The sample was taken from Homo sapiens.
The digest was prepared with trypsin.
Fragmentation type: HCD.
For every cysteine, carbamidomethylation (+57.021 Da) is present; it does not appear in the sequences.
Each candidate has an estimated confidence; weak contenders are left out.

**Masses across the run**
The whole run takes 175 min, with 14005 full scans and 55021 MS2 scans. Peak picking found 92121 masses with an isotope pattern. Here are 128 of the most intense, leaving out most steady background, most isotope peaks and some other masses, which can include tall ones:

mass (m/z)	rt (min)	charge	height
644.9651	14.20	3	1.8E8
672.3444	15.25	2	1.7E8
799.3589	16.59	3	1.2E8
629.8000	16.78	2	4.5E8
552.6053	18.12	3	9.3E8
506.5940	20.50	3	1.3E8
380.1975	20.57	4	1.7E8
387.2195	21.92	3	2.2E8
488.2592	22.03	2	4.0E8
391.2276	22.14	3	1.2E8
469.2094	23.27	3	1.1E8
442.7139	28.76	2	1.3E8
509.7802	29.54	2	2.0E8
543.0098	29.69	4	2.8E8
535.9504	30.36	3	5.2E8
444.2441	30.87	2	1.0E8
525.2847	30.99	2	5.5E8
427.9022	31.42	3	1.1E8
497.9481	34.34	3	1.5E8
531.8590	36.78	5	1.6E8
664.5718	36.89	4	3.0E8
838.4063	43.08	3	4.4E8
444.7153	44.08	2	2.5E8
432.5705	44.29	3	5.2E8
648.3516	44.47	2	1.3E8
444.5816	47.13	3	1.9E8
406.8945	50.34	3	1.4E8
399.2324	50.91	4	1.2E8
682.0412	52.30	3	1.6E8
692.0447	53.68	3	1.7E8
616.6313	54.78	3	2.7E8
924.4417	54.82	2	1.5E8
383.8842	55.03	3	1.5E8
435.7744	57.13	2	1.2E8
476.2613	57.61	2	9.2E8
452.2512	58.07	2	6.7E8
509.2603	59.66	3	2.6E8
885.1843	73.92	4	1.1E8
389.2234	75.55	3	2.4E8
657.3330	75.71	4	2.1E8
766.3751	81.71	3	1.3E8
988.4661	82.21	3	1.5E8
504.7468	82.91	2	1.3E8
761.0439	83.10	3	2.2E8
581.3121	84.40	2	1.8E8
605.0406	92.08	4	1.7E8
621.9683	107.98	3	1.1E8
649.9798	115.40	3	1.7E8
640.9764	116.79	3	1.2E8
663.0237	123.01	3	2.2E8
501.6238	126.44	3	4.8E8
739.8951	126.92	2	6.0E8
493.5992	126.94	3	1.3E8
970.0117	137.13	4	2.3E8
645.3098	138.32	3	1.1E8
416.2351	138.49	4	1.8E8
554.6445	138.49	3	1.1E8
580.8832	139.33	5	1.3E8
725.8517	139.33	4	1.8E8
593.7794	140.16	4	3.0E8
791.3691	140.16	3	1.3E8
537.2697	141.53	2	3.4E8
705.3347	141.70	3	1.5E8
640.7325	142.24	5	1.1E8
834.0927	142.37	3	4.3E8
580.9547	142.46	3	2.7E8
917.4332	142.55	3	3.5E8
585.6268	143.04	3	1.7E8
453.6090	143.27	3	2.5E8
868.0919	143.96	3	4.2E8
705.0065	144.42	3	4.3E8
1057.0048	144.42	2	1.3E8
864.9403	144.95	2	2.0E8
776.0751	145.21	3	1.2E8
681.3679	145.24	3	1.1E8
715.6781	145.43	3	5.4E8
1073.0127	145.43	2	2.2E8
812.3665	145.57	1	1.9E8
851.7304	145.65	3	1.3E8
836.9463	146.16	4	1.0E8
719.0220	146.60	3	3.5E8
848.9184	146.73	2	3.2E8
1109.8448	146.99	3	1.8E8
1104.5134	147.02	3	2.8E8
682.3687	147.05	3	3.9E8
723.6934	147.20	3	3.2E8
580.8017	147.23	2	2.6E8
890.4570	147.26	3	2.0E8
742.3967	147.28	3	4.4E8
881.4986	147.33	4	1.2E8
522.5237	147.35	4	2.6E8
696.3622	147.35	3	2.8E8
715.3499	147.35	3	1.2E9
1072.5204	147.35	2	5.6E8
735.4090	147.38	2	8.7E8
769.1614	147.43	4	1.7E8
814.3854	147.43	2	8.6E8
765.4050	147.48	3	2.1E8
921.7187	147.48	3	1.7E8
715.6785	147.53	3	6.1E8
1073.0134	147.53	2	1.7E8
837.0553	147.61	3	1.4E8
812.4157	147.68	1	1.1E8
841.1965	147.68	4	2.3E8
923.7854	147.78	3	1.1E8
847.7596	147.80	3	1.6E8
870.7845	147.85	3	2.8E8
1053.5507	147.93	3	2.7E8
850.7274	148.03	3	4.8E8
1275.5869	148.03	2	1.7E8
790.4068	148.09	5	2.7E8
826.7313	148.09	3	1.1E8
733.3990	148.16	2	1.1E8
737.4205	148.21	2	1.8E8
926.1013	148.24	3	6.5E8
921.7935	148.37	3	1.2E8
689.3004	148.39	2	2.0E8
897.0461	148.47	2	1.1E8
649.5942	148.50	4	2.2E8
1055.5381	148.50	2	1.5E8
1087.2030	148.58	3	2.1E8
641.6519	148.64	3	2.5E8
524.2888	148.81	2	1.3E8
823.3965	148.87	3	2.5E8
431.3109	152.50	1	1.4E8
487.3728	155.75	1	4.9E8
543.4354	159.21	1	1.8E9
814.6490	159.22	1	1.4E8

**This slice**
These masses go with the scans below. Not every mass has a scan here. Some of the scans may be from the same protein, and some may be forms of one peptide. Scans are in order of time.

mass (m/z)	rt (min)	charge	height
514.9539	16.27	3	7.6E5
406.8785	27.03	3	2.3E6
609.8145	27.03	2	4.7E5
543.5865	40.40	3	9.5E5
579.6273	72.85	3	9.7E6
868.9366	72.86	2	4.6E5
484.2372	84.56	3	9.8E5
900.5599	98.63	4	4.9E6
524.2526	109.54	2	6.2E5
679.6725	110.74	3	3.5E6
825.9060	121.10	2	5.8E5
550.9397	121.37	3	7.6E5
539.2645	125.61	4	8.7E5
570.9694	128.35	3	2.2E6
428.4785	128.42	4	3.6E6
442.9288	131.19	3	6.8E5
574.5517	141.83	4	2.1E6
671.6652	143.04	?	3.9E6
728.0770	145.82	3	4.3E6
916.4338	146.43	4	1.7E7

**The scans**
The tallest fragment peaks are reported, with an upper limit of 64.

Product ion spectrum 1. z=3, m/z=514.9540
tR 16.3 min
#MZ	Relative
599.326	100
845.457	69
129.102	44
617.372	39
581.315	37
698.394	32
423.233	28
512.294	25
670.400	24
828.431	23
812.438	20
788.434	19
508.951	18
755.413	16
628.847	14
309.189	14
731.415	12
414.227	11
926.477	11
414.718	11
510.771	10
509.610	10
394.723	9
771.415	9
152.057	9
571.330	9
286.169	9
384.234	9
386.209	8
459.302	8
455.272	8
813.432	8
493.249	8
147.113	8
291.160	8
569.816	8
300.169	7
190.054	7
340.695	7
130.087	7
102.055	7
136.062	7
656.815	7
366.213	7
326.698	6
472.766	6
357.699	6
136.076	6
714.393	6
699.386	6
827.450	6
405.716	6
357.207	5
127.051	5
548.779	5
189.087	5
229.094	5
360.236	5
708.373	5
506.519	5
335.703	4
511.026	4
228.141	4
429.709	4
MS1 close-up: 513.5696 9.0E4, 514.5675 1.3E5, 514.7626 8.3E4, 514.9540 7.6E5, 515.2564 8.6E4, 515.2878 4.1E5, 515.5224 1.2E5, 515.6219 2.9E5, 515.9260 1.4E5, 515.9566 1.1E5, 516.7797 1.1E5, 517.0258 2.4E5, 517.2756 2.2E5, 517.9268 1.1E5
Peptide call: RQVAGSVGGNTGVRGK - 0.99
Source protein: Transmembrane protein 132A (TMEM132A, Q24JP5)
Matched peaks:
599.326: b6
845.457: y9
129.102: y1-H2O
617.372: y6
581.315: b6-H2O
698.394: b7
423.233: y9²⁺
512.294: b5
670.400: a7
828.431: y9-NH3
812.438: b9
788.434: y8
508.951: precursor-H2O³⁺
755.413: b8
309.189: y6²⁺
731.415: y7
414.227: y9-H2O²⁺
926.477: b10
414.718: y9-NH3²⁺
394.723: y8²⁺
771.415: y8-NH3
571.330: a6
384.234: b3
386.209: y8-NH3²⁺
459.302: y4
455.272: b4
147.113: y1
291.160: b6-H2O²⁺
300.169: b6²⁺
340.695: b7-H2O²⁺
130.087: y1-NH3
366.213: y7²⁺
472.766: y10²⁺
357.699: y7-NH3²⁺
714.393: y7-NH3
827.450: y9-H2O
357.207: y7-H2O²⁺
229.094: int(GGN)
360.236: y3
228.141: b4²⁺

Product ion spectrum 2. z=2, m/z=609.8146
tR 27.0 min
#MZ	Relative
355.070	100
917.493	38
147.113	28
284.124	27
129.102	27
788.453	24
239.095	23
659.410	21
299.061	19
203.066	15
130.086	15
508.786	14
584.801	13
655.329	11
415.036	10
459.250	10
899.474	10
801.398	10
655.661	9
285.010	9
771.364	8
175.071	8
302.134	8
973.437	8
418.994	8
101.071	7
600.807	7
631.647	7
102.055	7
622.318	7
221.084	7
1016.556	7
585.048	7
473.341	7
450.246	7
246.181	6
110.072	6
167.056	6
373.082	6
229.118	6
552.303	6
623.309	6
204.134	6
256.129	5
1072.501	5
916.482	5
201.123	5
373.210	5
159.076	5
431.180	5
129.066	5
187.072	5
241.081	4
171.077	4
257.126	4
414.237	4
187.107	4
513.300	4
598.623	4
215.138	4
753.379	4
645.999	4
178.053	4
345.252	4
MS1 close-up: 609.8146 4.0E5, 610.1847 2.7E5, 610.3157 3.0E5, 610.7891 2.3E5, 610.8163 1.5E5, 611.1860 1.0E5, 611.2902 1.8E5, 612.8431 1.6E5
Peptide call: DSVEEGEKVVK - 0.99
Source protein: Peroxisomal multifunctional enzyme type 2 (HSD17B4, P51659)
Matched peaks:
917.493: y8
147.113: y1
284.124: b3-H2O
129.102: y1-H2O
788.453: y7
659.410: y6
203.066: b2
130.086: y1-NH3
508.786: y9²⁺
459.250: y8²⁺
899.474: y8-H2O
175.071: a2
302.134: b3
973.437: b9
600.807: precursor-H2O²⁺
102.055: immonium E
1016.556: y9
473.341: y4
450.246: y8-H2O²⁺
246.181: y2
229.118: int(VE)
552.303: y10²⁺
1072.501: b10
201.123: int(VE-CO)
159.076: int(EG-CO)
431.180: b4
187.072: int(EG)
414.237: int(GEKV)
187.107: int(SV)
345.252: y3

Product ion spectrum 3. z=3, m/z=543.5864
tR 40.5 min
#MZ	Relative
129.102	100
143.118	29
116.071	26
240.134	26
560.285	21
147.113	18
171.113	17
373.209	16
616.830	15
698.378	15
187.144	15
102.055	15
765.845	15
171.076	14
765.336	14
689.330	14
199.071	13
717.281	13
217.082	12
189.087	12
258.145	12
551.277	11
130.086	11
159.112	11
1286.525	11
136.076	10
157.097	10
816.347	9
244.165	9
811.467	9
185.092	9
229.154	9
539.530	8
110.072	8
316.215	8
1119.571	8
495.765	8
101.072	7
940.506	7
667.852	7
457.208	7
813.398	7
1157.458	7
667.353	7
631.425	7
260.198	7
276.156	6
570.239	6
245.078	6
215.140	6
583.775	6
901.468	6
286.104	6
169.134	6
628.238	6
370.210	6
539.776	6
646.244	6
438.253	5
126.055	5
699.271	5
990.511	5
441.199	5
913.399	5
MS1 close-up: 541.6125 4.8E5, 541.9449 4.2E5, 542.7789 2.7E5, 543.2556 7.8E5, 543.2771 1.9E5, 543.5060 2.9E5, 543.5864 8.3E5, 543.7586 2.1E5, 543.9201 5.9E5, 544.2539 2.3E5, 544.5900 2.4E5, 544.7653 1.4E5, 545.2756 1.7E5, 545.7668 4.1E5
Peptide call: VAEYHSEPVEDEKP - 0.99
Source protein: Probable ATP-dependent RNA helicase DDX6 (DDX6, P26196)
Matched peaks:
143.118: a2
116.071: y1
171.113: b2
373.209: y3
102.055: immonium E
765.336: y13²⁺
136.076: immonium Y
816.347: b7
244.165: y2
110.072: immonium H
457.208: b8²⁺
813.398: y7
570.239: int(PVEDE)
583.775: y10²⁺
441.199: int(PVED)
913.399: b8

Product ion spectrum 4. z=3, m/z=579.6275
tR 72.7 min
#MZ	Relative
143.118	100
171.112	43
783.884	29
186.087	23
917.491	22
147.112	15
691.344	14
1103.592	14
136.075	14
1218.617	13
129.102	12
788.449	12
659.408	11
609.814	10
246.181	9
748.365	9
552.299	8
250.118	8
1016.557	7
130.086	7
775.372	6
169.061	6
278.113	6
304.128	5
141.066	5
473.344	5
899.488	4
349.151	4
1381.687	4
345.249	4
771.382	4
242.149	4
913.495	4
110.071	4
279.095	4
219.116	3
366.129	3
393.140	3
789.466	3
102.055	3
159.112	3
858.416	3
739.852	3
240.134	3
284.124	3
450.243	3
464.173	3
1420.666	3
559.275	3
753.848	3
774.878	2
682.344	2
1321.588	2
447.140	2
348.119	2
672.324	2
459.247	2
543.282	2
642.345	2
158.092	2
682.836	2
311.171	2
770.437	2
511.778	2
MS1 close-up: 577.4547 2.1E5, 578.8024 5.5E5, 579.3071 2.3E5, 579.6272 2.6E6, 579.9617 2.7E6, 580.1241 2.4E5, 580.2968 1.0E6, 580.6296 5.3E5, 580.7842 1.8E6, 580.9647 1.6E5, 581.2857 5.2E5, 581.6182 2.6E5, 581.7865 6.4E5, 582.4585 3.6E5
Relative to scan 2, the neutral mass is about 518.25 Da heavier. Recurring here: scan 2's y3, y4, y6, y7, y8, y8²⁺, y9 and y10²⁺.
Peptide call: AVANYDSVEEGEKVVK - 0.99
Source protein: Peroxisomal multifunctional enzyme type 2 (HSD17B4, P51659)
Matched peaks:
143.118: a2
171.112: b2
783.884: y14²⁺
186.087: int(AN)
917.491: y8
147.112: y1
691.344: y12²⁺
1103.592: y10
136.075: immonium Y
1218.617: y11
129.102: y1-H2O
788.449: y7
659.408: y6
609.814: y11²⁺
246.181: y2
748.365: y13²⁺
552.299: y10²⁺
250.118: int(NY-CO)
1016.557: y9
130.086: y1-NH3
775.372: y14-NH3²⁺
278.113: int(NY)
473.344: y4
899.488: y8-H2O
349.151: int(ANY)
1381.687: y12
345.249: y3
242.149: b3
279.095: int(YD)
366.129: int(YDS)
393.140: int(NYD)
102.055: immonium E
739.852: y13-NH3²⁺
450.243: y8-H2O²⁺
464.173: int(ANYD)
774.878: y14-H2O²⁺
682.344: y12-H2O²⁺
348.119: int(YDS-H2O)
459.247: y8²⁺
158.092: int(AN-CO)
682.836: y12-NH3²⁺
770.437: y7-H2O

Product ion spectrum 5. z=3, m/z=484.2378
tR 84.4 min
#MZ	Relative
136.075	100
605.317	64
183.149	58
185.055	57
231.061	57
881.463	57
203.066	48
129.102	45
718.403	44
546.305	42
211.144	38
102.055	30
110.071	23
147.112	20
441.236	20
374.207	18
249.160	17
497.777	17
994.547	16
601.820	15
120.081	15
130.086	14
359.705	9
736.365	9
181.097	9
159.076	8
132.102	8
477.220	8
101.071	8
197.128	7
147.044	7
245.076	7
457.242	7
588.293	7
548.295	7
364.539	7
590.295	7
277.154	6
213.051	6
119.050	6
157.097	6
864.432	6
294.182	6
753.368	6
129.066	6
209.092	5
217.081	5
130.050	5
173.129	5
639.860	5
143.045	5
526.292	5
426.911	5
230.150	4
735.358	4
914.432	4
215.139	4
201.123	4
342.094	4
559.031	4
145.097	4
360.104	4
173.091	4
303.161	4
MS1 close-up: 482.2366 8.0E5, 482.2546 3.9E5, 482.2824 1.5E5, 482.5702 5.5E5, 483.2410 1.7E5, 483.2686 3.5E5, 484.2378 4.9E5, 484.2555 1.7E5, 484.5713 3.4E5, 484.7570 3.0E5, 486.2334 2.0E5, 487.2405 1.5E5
Peptide call: DDEPLYIGNRMK - 0.99
Source protein: Neurofascin (NFASC, O94856)
Matched peaks:
136.075: immonium Y
605.317: y5
183.149: int(PL-CO)
231.061: b2
881.463: y7
203.066: a2
129.102: y1-H2O
718.403: y6
546.305: y9²⁺
211.144: int(PL)
102.055: immonium E
147.112: y1
441.236: y7²⁺
374.207: int(PLY)
249.160: int(LY-CO)
497.777: y8²⁺
994.547: y8
601.820: y10-H2O²⁺
130.086: y1-NH3
359.705: y6²⁺
245.076: int(DE)
588.293: y5-NH3
548.295: y4
364.539: y9³⁺
277.154: int(LY)
213.051: b2-H2O
864.432: y7-NH3
217.081: int(DE-CO)
342.094: b3-H2O
360.104: b3
303.161: y5²⁺

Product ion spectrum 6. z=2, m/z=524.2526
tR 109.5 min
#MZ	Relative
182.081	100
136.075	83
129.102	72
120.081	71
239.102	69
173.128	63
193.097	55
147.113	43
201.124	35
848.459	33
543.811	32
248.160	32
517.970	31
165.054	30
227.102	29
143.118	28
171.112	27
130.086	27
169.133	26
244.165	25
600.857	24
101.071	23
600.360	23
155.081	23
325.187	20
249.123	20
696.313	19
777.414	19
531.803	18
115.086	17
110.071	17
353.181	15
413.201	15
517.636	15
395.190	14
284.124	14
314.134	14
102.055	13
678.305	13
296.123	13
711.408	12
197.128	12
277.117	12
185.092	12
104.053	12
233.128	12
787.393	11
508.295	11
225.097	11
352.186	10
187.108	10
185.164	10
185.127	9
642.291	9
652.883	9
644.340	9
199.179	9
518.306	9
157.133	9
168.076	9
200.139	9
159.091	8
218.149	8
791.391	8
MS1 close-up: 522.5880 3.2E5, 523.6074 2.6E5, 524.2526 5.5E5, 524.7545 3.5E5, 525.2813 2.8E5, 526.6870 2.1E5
Peptide call: GPEPESVIGY - 0.99
Source protein: Neurofascin (NFASC, O94856)
Matched peaks:
182.081: y1
136.075: immonium Y
239.102: y2
155.081: b2
696.313: b7
413.201: int(PESV)
284.124: b3
314.134: int(PES)
102.055: immonium E
678.305: b7-H2O
296.123: int(PES-H2O)
352.186: y3
791.391: b8-H2O

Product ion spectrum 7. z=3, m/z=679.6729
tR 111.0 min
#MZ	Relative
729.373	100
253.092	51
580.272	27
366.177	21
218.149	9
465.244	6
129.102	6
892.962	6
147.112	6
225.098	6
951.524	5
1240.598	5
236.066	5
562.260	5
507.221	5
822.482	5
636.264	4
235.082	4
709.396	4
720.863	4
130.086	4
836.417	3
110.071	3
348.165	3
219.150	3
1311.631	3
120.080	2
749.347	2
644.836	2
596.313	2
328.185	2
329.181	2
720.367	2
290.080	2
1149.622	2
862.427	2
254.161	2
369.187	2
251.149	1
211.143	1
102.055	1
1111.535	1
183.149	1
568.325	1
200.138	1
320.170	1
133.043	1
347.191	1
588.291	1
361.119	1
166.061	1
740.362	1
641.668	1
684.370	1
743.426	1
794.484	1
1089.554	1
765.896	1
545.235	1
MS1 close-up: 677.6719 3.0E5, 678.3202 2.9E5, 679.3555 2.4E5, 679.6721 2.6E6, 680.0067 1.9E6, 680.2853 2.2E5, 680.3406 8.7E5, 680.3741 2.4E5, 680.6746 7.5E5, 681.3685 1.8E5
Peptide call: DHIVDPRDNILIECEAK - 0.99
Source protein: Neurofascin (NFASC, O94856)
Matched peaks:
729.373: y12²⁺
253.092: b2
580.272: b5
366.177: b3
218.149: y2
465.244: b4
129.102: y1-H2O
892.962: y15²⁺
147.112: y1
225.098: a2
562.260: b5-H2O
507.221: y4
636.264: y5
235.082: b2-H2O
709.396: int(PRDNIL)
720.863: y12-NH3²⁺
130.086: y1-NH3
836.417: y14²⁺
110.071: immonium H
348.165: b3-H2O
749.347: y6
644.836: b11²⁺
596.313: int(PRDNI)
328.185: int(IVD)
329.181: y3-H2O
720.367: y12-H2O²⁺
290.080: int(EC)
862.427: y7
254.161: int(PR)
369.187: int(DPR)
251.149: int(HI)
102.055: immonium E
200.138: y2-H2O
133.043: immonium C(cam)
347.191: y3
588.291: b10²⁺
361.119: int(CEA)
1089.554: y9
765.896: b13²⁺

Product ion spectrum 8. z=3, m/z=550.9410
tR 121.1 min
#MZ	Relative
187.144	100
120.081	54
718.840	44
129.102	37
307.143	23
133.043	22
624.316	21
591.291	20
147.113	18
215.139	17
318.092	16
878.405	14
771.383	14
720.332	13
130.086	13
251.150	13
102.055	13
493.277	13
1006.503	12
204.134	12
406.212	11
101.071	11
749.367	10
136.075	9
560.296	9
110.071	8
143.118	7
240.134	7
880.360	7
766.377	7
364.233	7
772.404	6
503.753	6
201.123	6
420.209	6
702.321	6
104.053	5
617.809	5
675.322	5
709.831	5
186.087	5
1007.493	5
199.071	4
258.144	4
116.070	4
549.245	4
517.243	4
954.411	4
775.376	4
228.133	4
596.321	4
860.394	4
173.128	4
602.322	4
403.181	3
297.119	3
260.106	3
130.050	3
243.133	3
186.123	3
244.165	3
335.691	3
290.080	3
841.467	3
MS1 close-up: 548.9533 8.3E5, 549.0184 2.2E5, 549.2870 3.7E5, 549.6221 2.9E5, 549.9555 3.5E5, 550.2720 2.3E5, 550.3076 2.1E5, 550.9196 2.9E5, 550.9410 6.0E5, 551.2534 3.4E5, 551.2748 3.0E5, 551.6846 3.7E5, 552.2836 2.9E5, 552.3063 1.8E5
Peptide call: TLSDDIKESLESEGK - 0.99
Source protein: Isoform ATE1-2 of Arginyl-tRNA--protein transferase 1 (ATE1, O95260-2) (or a close relative)
Matched peaks:
187.144: a2
718.840: y13²⁺
129.102: y1-H2O
147.113: y1
215.139: b2
318.092: int(SDD)
878.405: y8
130.086: y1-NH3
102.055: immonium E
1006.503: y9
204.134: y2
749.367: y7
560.296: y10²⁺
240.134: int(KE-H2O)
766.377: y14-H2O²⁺
503.753: y9²⁺
201.123: int(LS)
420.209: y4
617.809: y11²⁺
675.322: y12²⁺
709.831: y13-H2O²⁺
258.144: int(KE)
549.245: y5
775.376: y14²⁺
860.394: y8-H2O
173.128: int(LS-CO)
403.181: y4-NH3
243.133: int(LE)
186.123: y2-H2O
Further peaks fit a co-eluting peptide: LHLEMFCEGQVCK/3 at m/z 550.92, with b2 251.150, y2 307.143, b3 364.233, y3 406.212, b4 493.277, y5 591.291, b5 624.316, y6 720.332, b6 771.383, y7 880.360

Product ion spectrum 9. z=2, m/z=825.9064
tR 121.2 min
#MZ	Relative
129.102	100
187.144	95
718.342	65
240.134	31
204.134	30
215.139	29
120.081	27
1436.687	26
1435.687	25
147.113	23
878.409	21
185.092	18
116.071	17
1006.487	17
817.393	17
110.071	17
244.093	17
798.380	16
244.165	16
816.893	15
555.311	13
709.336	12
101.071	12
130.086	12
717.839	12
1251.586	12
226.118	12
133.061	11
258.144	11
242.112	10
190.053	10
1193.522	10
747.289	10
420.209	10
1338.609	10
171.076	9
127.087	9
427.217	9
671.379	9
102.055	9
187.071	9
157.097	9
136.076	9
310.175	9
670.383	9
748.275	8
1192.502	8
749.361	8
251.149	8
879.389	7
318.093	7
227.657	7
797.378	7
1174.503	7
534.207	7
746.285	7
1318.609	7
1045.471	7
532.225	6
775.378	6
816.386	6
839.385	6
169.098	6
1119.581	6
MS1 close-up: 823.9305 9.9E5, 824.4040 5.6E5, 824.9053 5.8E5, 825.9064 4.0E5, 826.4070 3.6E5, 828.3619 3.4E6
Same neutral mass as scan 8, at another charge and at about the same time. Shared peaks include scan 8's b2, y1, y2, y4, y7, y8 and y14²⁺.
Peptide call: TLSDDIKESLESEGK - 0.99
Source protein: Isoform ATE1-2 of Arginyl-tRNA--protein transferase 1 (ATE1, O95260-2) (or a close relative)
Matched peaks:
129.102: y1-H2O
187.144: a2
204.134: y2
215.139: b2
1436.687: y13
147.113: y1
878.409: y8
817.393: precursor-NH3²⁺
816.893: precursor-H2O²⁺
130.086: y1-NH3
420.209: y4
102.055: immonium E
749.361: y7
318.093: int(SDD)
532.225: b5
775.378: y14²⁺
1119.581: y10

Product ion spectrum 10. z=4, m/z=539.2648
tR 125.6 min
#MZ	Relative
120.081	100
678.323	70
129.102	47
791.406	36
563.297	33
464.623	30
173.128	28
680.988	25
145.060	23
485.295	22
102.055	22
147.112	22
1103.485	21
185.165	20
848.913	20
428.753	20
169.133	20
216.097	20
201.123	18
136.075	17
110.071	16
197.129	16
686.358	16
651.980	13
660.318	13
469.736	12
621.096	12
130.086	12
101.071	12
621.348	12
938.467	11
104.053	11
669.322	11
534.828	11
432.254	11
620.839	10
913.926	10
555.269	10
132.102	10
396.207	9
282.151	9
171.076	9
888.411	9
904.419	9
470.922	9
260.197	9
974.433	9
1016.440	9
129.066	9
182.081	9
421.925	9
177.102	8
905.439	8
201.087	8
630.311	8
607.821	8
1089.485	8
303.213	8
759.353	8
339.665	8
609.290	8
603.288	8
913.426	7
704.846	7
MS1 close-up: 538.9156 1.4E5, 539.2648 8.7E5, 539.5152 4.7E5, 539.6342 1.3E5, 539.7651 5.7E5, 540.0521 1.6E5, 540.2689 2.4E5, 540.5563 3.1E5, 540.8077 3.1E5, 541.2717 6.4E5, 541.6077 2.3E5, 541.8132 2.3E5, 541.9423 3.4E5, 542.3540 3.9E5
Peptide call: ISGAEGTKLDDEFLDMERK - 0.99
Source protein: Endophilin-A3 (SH3GL3, Q99963)
Matched peaks:
120.081: immonium F
678.323: y5
129.102: y1-H2O
791.406: y6
563.297: y4
173.128: a2
680.988: y18³⁺
145.060: int(SG)
102.055: immonium E
147.112: y1
848.913: y14²⁺
216.097: int(SGA)
201.123: b2
651.980: y17³⁺
660.318: y5-H2O
469.736: y7²⁺
130.086: y1-NH3
101.071: int(GA-CO)
938.467: y7
104.053: immonium M
432.254: y3
913.926: y15²⁺ isotope
396.207: y6²⁺
282.151: y4²⁺
129.066: int(GA)
201.087: int(AE)
303.213: y2
339.665: y5²⁺
609.290: y15³⁺
913.426: y15²⁺

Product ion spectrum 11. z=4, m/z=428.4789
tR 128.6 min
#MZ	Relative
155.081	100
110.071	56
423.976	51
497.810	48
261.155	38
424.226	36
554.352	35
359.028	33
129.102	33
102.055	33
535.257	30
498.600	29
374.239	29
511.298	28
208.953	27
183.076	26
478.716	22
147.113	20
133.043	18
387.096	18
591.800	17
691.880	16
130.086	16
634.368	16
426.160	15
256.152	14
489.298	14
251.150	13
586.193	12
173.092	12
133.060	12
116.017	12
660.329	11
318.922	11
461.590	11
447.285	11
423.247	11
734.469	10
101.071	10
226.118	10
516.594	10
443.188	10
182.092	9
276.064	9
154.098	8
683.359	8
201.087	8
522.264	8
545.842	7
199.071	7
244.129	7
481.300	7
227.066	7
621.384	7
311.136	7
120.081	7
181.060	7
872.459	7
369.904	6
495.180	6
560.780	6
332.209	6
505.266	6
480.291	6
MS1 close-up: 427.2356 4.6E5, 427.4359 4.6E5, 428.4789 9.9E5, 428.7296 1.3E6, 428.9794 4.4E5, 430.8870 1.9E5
Peptide call: QAEDCITRLIHLNK - 0.99
Source protein: Glutathione S-transferase LANCL1 (LANCL1, O43813)
Matched peaks:
110.071: immonium H
423.976: precursor-H2O⁴⁺
497.810: y8²⁺
261.155: y2
424.226: precursor-NH3⁴⁺
554.352: y9²⁺
129.102: y1-H2O
102.055: immonium E
535.257: b9-H2O²⁺
374.239: y3
511.298: y4
183.076: b2-NH3
478.716: b8-H2O²⁺
147.113: y1
133.043: immonium C(cam)
591.800: b10-H2O²⁺
691.880: y11²⁺
130.086: y1-NH3
634.368: y10²⁺
426.160: b4-H2O
256.152: y4²⁺
489.298: y8-NH3²⁺
251.150: int(IH)
586.193: b5-H2O
173.092: int(AE-CO)
660.329: b11-H2O²⁺
461.590: y11³⁺
447.285: y7²⁺
423.247: y10³⁺
101.071: a1
182.092: b2-H2O
276.064: int(DC)
201.087: int(AE)
522.264: b13³⁺
545.842: y9-NH3²⁺
244.129: y2-NH3
311.136: b3-H2O
369.904: y9³⁺
332.209: y8³⁺

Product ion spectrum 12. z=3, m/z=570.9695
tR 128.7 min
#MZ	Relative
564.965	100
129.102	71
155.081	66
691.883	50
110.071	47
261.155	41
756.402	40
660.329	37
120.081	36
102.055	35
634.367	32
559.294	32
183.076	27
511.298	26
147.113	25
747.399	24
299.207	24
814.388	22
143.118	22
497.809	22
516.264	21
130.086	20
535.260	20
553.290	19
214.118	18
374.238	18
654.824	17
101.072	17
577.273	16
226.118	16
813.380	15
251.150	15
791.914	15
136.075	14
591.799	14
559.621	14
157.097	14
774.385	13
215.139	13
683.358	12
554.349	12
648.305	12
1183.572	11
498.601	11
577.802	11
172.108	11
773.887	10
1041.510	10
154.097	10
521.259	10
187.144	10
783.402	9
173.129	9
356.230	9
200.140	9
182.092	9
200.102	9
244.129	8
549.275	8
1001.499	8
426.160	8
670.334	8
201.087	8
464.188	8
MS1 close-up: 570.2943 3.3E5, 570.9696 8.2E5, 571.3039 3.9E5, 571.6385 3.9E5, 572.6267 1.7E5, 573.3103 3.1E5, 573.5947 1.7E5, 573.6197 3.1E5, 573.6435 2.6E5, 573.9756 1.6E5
The same neutral mass as scan 11, at another charge and at about the same time. Recurring here: scan 11's y1, y2, y3, y4, y8²⁺, y9²⁺, y10²⁺ and y11²⁺.
Peptide call: QAEDCITRLIHLNK - 0.99
Source protein: Glutathione S-transferase LANCL1 (LANCL1, O43813)
Matched peaks:
564.965: precursor-H2O³⁺
129.102: y1-H2O
691.883: y11²⁺
110.071: immonium H
261.155: y2
756.402: y12²⁺
660.329: b11-H2O²⁺
102.055: immonium E
634.367: y10²⁺
183.076: b2-NH3
511.298: y4
147.113: y1
747.399: y12-H2O²⁺
497.809: y8²⁺
130.086: y1-NH3
535.260: b9-H2O²⁺
374.238: y3
101.072: a1
251.150: int(IH)
791.914: y13²⁺
591.799: b10-H2O²⁺
774.385: b13-NH3²⁺
215.139: int(IT)
554.349: y9²⁺
1183.572: b10-NH3
172.108: a2
773.887: b13-H2O²⁺
187.144: int(IT-CO)
783.402: y13-NH3²⁺
356.230: y3-H2O
182.092: b2-H2O
200.102: b2
244.129: y2-NH3
426.160: b4-H2O
201.087: int(AE)

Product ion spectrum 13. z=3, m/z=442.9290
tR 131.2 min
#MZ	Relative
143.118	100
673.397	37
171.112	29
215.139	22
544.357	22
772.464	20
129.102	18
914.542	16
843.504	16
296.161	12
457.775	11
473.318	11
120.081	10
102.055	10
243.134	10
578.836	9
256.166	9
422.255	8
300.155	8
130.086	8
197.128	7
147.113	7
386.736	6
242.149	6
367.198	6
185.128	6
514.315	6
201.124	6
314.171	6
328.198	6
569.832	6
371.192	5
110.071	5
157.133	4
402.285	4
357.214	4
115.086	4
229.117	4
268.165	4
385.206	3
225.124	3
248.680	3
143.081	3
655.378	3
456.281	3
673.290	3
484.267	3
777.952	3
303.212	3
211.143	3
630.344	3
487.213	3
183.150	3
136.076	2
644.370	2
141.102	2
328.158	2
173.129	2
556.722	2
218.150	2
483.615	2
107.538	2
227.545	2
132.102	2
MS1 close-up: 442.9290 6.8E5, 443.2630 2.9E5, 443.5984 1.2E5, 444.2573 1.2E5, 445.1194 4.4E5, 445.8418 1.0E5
Peptide call: GLELAAVEAAVRK - 0.99
Source protein: Spectrin beta chain, non-erythrocytic 2 (SPTBN2, O15020)
Matched peaks:
143.118: a2
673.397: y6
171.112: b2
215.139: int(LE-CO)
544.357: y5
772.464: y7
129.102: y1-H2O
914.542: y9
843.504: y8
296.161: int(ELA-H2O)
457.775: y9²⁺
473.318: y4
102.055: immonium E
243.134: int(LE)
578.836: y11²⁺
256.166: int(LAA)
422.255: y8²⁺
300.155: b3
130.086: y1-NH3
147.113: y1
386.736: y7²⁺
242.149: int(AAV)
185.128: int(LA)
514.315: y10²⁺
201.124: int(VE-CO)
314.171: int(ELA)
328.198: y6-H2O²⁺
569.832: y11-H2O²⁺
371.192: int(AAVE)
157.133: int(LA-CO)
402.285: y3
115.086: int(AA-CO)
229.117: int(VE)
385.206: int(ELAA)
225.124: int(LE-H2O)
143.081: int(AA)
303.212: y2

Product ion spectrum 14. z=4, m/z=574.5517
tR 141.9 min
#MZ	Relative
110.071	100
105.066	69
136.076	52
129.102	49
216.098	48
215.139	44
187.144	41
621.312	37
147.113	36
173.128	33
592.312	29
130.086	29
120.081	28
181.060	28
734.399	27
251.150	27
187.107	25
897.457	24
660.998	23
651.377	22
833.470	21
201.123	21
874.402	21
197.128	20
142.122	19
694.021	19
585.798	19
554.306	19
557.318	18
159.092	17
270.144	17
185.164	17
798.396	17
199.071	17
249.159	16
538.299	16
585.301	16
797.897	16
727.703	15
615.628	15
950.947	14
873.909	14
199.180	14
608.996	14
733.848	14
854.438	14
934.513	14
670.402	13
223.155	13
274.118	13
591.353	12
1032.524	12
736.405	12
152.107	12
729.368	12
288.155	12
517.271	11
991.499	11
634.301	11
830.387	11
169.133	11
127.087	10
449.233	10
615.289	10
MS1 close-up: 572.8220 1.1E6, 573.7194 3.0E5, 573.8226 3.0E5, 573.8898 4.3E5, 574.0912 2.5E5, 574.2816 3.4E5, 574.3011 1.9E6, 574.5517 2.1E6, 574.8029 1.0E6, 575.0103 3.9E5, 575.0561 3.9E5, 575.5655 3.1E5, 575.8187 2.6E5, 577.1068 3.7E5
Peptide call: LTVSWLKDDEPLYIGNRM[+15.9949]K at M+1 - 0.99
Source protein: Neurofascin (NFASC, O94856)
Matched peaks:
136.076: immonium Y
129.102: y1-H2O
215.139: b2
187.144: a2
621.312: y5
147.113: y1
130.086: y1-NH3
734.399: y6
897.457: y7
660.998: y16³⁺
197.128: b2-H2O
694.021: y17³⁺
554.306: y9²⁺
557.318: y5-CH4SO
159.092: immonium W
270.144: int(TVS-H2O)
798.396: y13²⁺ isotope
797.897: y13²⁺
727.703: y18³⁺
733.848: y12²⁺
854.438: y14²⁺
670.402: y6-CH4SO
288.155: int(TVS)
449.233: y7²⁺

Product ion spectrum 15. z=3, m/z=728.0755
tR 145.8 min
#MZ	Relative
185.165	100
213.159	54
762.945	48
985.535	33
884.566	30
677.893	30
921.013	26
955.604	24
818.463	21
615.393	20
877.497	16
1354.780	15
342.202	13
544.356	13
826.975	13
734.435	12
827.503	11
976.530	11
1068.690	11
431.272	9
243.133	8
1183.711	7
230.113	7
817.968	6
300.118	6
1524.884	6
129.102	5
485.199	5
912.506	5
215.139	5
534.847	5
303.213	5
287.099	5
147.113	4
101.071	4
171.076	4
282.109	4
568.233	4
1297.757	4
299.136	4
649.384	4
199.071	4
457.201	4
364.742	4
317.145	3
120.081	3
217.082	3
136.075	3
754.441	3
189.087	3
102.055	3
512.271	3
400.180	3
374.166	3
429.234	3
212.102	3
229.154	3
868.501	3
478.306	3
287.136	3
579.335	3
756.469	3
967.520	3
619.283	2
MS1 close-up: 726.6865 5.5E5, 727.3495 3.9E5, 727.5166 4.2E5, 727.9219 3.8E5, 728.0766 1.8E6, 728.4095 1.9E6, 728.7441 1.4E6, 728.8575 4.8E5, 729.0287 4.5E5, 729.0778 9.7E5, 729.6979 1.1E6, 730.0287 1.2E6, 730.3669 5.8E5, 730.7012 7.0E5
Peptide call: VIESTQGLGNDLAGVLALQRK - 0.99
Source protein: Spectrin beta chain, non-erythrocytic 2 (SPTBN2, O15020)
Matched peaks:
185.165: a2
213.159: b2
762.945: y15²⁺
985.535: y19²⁺
884.566: y8
677.893: y13²⁺
921.013: y18²⁺
955.604: y9
818.463: y16-NH3²⁺
615.393: y5
877.497: y17²⁺
1354.780: y13
342.202: b3
544.356: y4
826.975: y16²⁺
734.435: y14²⁺
976.530: y19-H2O²⁺
1068.690: y10
431.272: y3
243.133: int(IE)
1183.711: y11
230.113: int(TQ)
817.968: y16-H2O²⁺
1524.884: y15
129.102: y1-H2O
912.506: y18-NH3²⁺
215.139: int(IE-CO)
534.847: y10²⁺
303.213: y2
287.099: int(GND)
147.113: y1
101.071: immonium Q
171.076: int(ST-H2O)
1297.757: y12
299.136: int(STQ-H2O)
649.384: y12²⁺
199.071: int(ES-H2O)
364.742: y6²⁺
317.145: int(STQ)
217.082: int(ES)
189.087: int(ST)
102.055: immonium E
512.271: b5-H2O
400.180: int(LGND)
374.166: int(STQG)
429.234: b4
212.102: int(TQ-H2O)
868.501: y17-H2O²⁺
478.306: y9²⁺
287.136: int(TQG)

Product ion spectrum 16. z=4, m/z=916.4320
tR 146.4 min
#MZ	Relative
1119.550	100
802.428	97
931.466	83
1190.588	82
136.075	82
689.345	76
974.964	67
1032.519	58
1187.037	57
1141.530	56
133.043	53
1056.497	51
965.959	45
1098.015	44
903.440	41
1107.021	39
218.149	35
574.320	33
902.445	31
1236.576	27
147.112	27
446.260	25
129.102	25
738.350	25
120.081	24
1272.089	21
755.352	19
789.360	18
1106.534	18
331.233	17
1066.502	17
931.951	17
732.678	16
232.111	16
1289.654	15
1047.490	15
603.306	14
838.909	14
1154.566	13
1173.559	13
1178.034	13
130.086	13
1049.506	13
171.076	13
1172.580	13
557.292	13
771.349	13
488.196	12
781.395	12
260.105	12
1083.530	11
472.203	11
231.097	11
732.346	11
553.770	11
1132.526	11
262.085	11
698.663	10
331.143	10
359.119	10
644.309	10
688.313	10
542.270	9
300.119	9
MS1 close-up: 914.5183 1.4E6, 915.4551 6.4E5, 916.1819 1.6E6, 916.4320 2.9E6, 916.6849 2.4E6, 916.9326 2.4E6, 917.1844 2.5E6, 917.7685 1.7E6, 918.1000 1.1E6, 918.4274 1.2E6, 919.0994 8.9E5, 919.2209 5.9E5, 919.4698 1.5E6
Peptide call: KEDDSLTIFGVAERDQGSYTCVASTELDQDLAK at M+1 - 0.99
Source protein: Neurofascin (NFASC, O94856)
Matched peaks:
1119.550: y10
802.428: y7
931.466: y8
1190.588: y11
136.075: immonium Y
689.345: y6
974.964: b18²⁺
1032.519: y9
1187.037: b21²⁺
133.043: immonium C(cam)
1056.497: b19²⁺
965.959: b18-H2O²⁺
1098.015: b20-H2O²⁺
1107.021: b20²⁺
218.149: y2
574.320: y5
902.445: b8
1236.576: b22²⁺
147.112: y1
446.260: y4
129.102: y1-H2O
738.350: b20³⁺
120.081: immonium F
1272.089: b23²⁺
789.360: b7
1106.534: b10
331.233: y3
232.111: int(CV-CO)
1289.654: y12
1047.490: b19-H2O²⁺
603.306: b11²⁺
838.909: b15²⁺
1173.559: y11-NH3
1178.034: b21-H2O²⁺
130.086: y1-NH3
1049.506: b9
1172.580: y11-H2O
557.292: y5-NH3
771.349: b7-H2O
488.196: b4
781.395: b14²⁺
260.105: int(CV)
472.203: int(LDQD)
231.097: int(TE)
553.770: b10²⁺
262.085: int(TC)
331.143: int(CVA)
359.119: int(DQD)
688.313: b6

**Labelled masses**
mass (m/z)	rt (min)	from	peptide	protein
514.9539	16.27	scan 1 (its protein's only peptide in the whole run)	RQVAGSVGGNTGVRGK	TMEM132A (rests on one peptide)
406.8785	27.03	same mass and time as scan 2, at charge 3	DSVEEGEKVVK	HSD17B4
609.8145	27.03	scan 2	DSVEEGEKVVK	HSD17B4
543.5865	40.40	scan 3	VAEYHSEPVEDEKP	DDX6
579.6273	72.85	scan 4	AVANYDSVEEGEKVVK	HSD17B4
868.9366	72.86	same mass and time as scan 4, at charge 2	AVANYDSVEEGEKVVK	HSD17B4
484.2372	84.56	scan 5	DDEPLYIGNRMK	NFASC
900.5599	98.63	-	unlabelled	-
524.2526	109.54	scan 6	GPEPESVIGY	NFASC
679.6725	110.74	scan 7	DHIVDPRDNILIECEAK	NFASC
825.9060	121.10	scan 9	TLSDDIKESLESEGK	ATE1 (or a close relative)
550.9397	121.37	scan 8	TLSDDIKESLESEGK	ATE1 (or a close relative)
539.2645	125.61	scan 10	ISGAEGTKLDDEFLDMERK	SH3GL3
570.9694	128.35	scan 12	QAEDCITRLIHLNK	LANCL1
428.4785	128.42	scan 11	QAEDCITRLIHLNK	LANCL1
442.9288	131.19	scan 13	GLELAAVEAAVRK	SPTBN2
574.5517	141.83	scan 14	LTVSWLKDDEPLYIGNRM[+15.9949]K at M+1	NFASC
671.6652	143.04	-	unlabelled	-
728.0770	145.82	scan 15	VIESTQGLGNDLAGVLALQRK	SPTBN2
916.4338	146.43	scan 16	KEDDSLTIFGVAERDQGSYTCVASTELDQDLAK at M+1	NFASC

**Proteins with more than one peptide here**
- Scans 2 and 4: 2 peptides of Peroxisomal multifunctional enzyme type 2 (HSD17B4, P51659). These scans cover residues 69-84 of its 736 residues.
- Scans 5, 6, 7, 14 and 16: 5 peptides of Neurofascin (NFASC, O94856). These scans cover residues 50-66, 553-604 and 810-819 of its 1347 residues.
- Scans 13 and 15: 2 peptides of Spectrin beta chain, non-erythrocytic 2 (SPTBN2, O15020). These scans cover residues 454-466 and 980-1000 of its 2390 residues.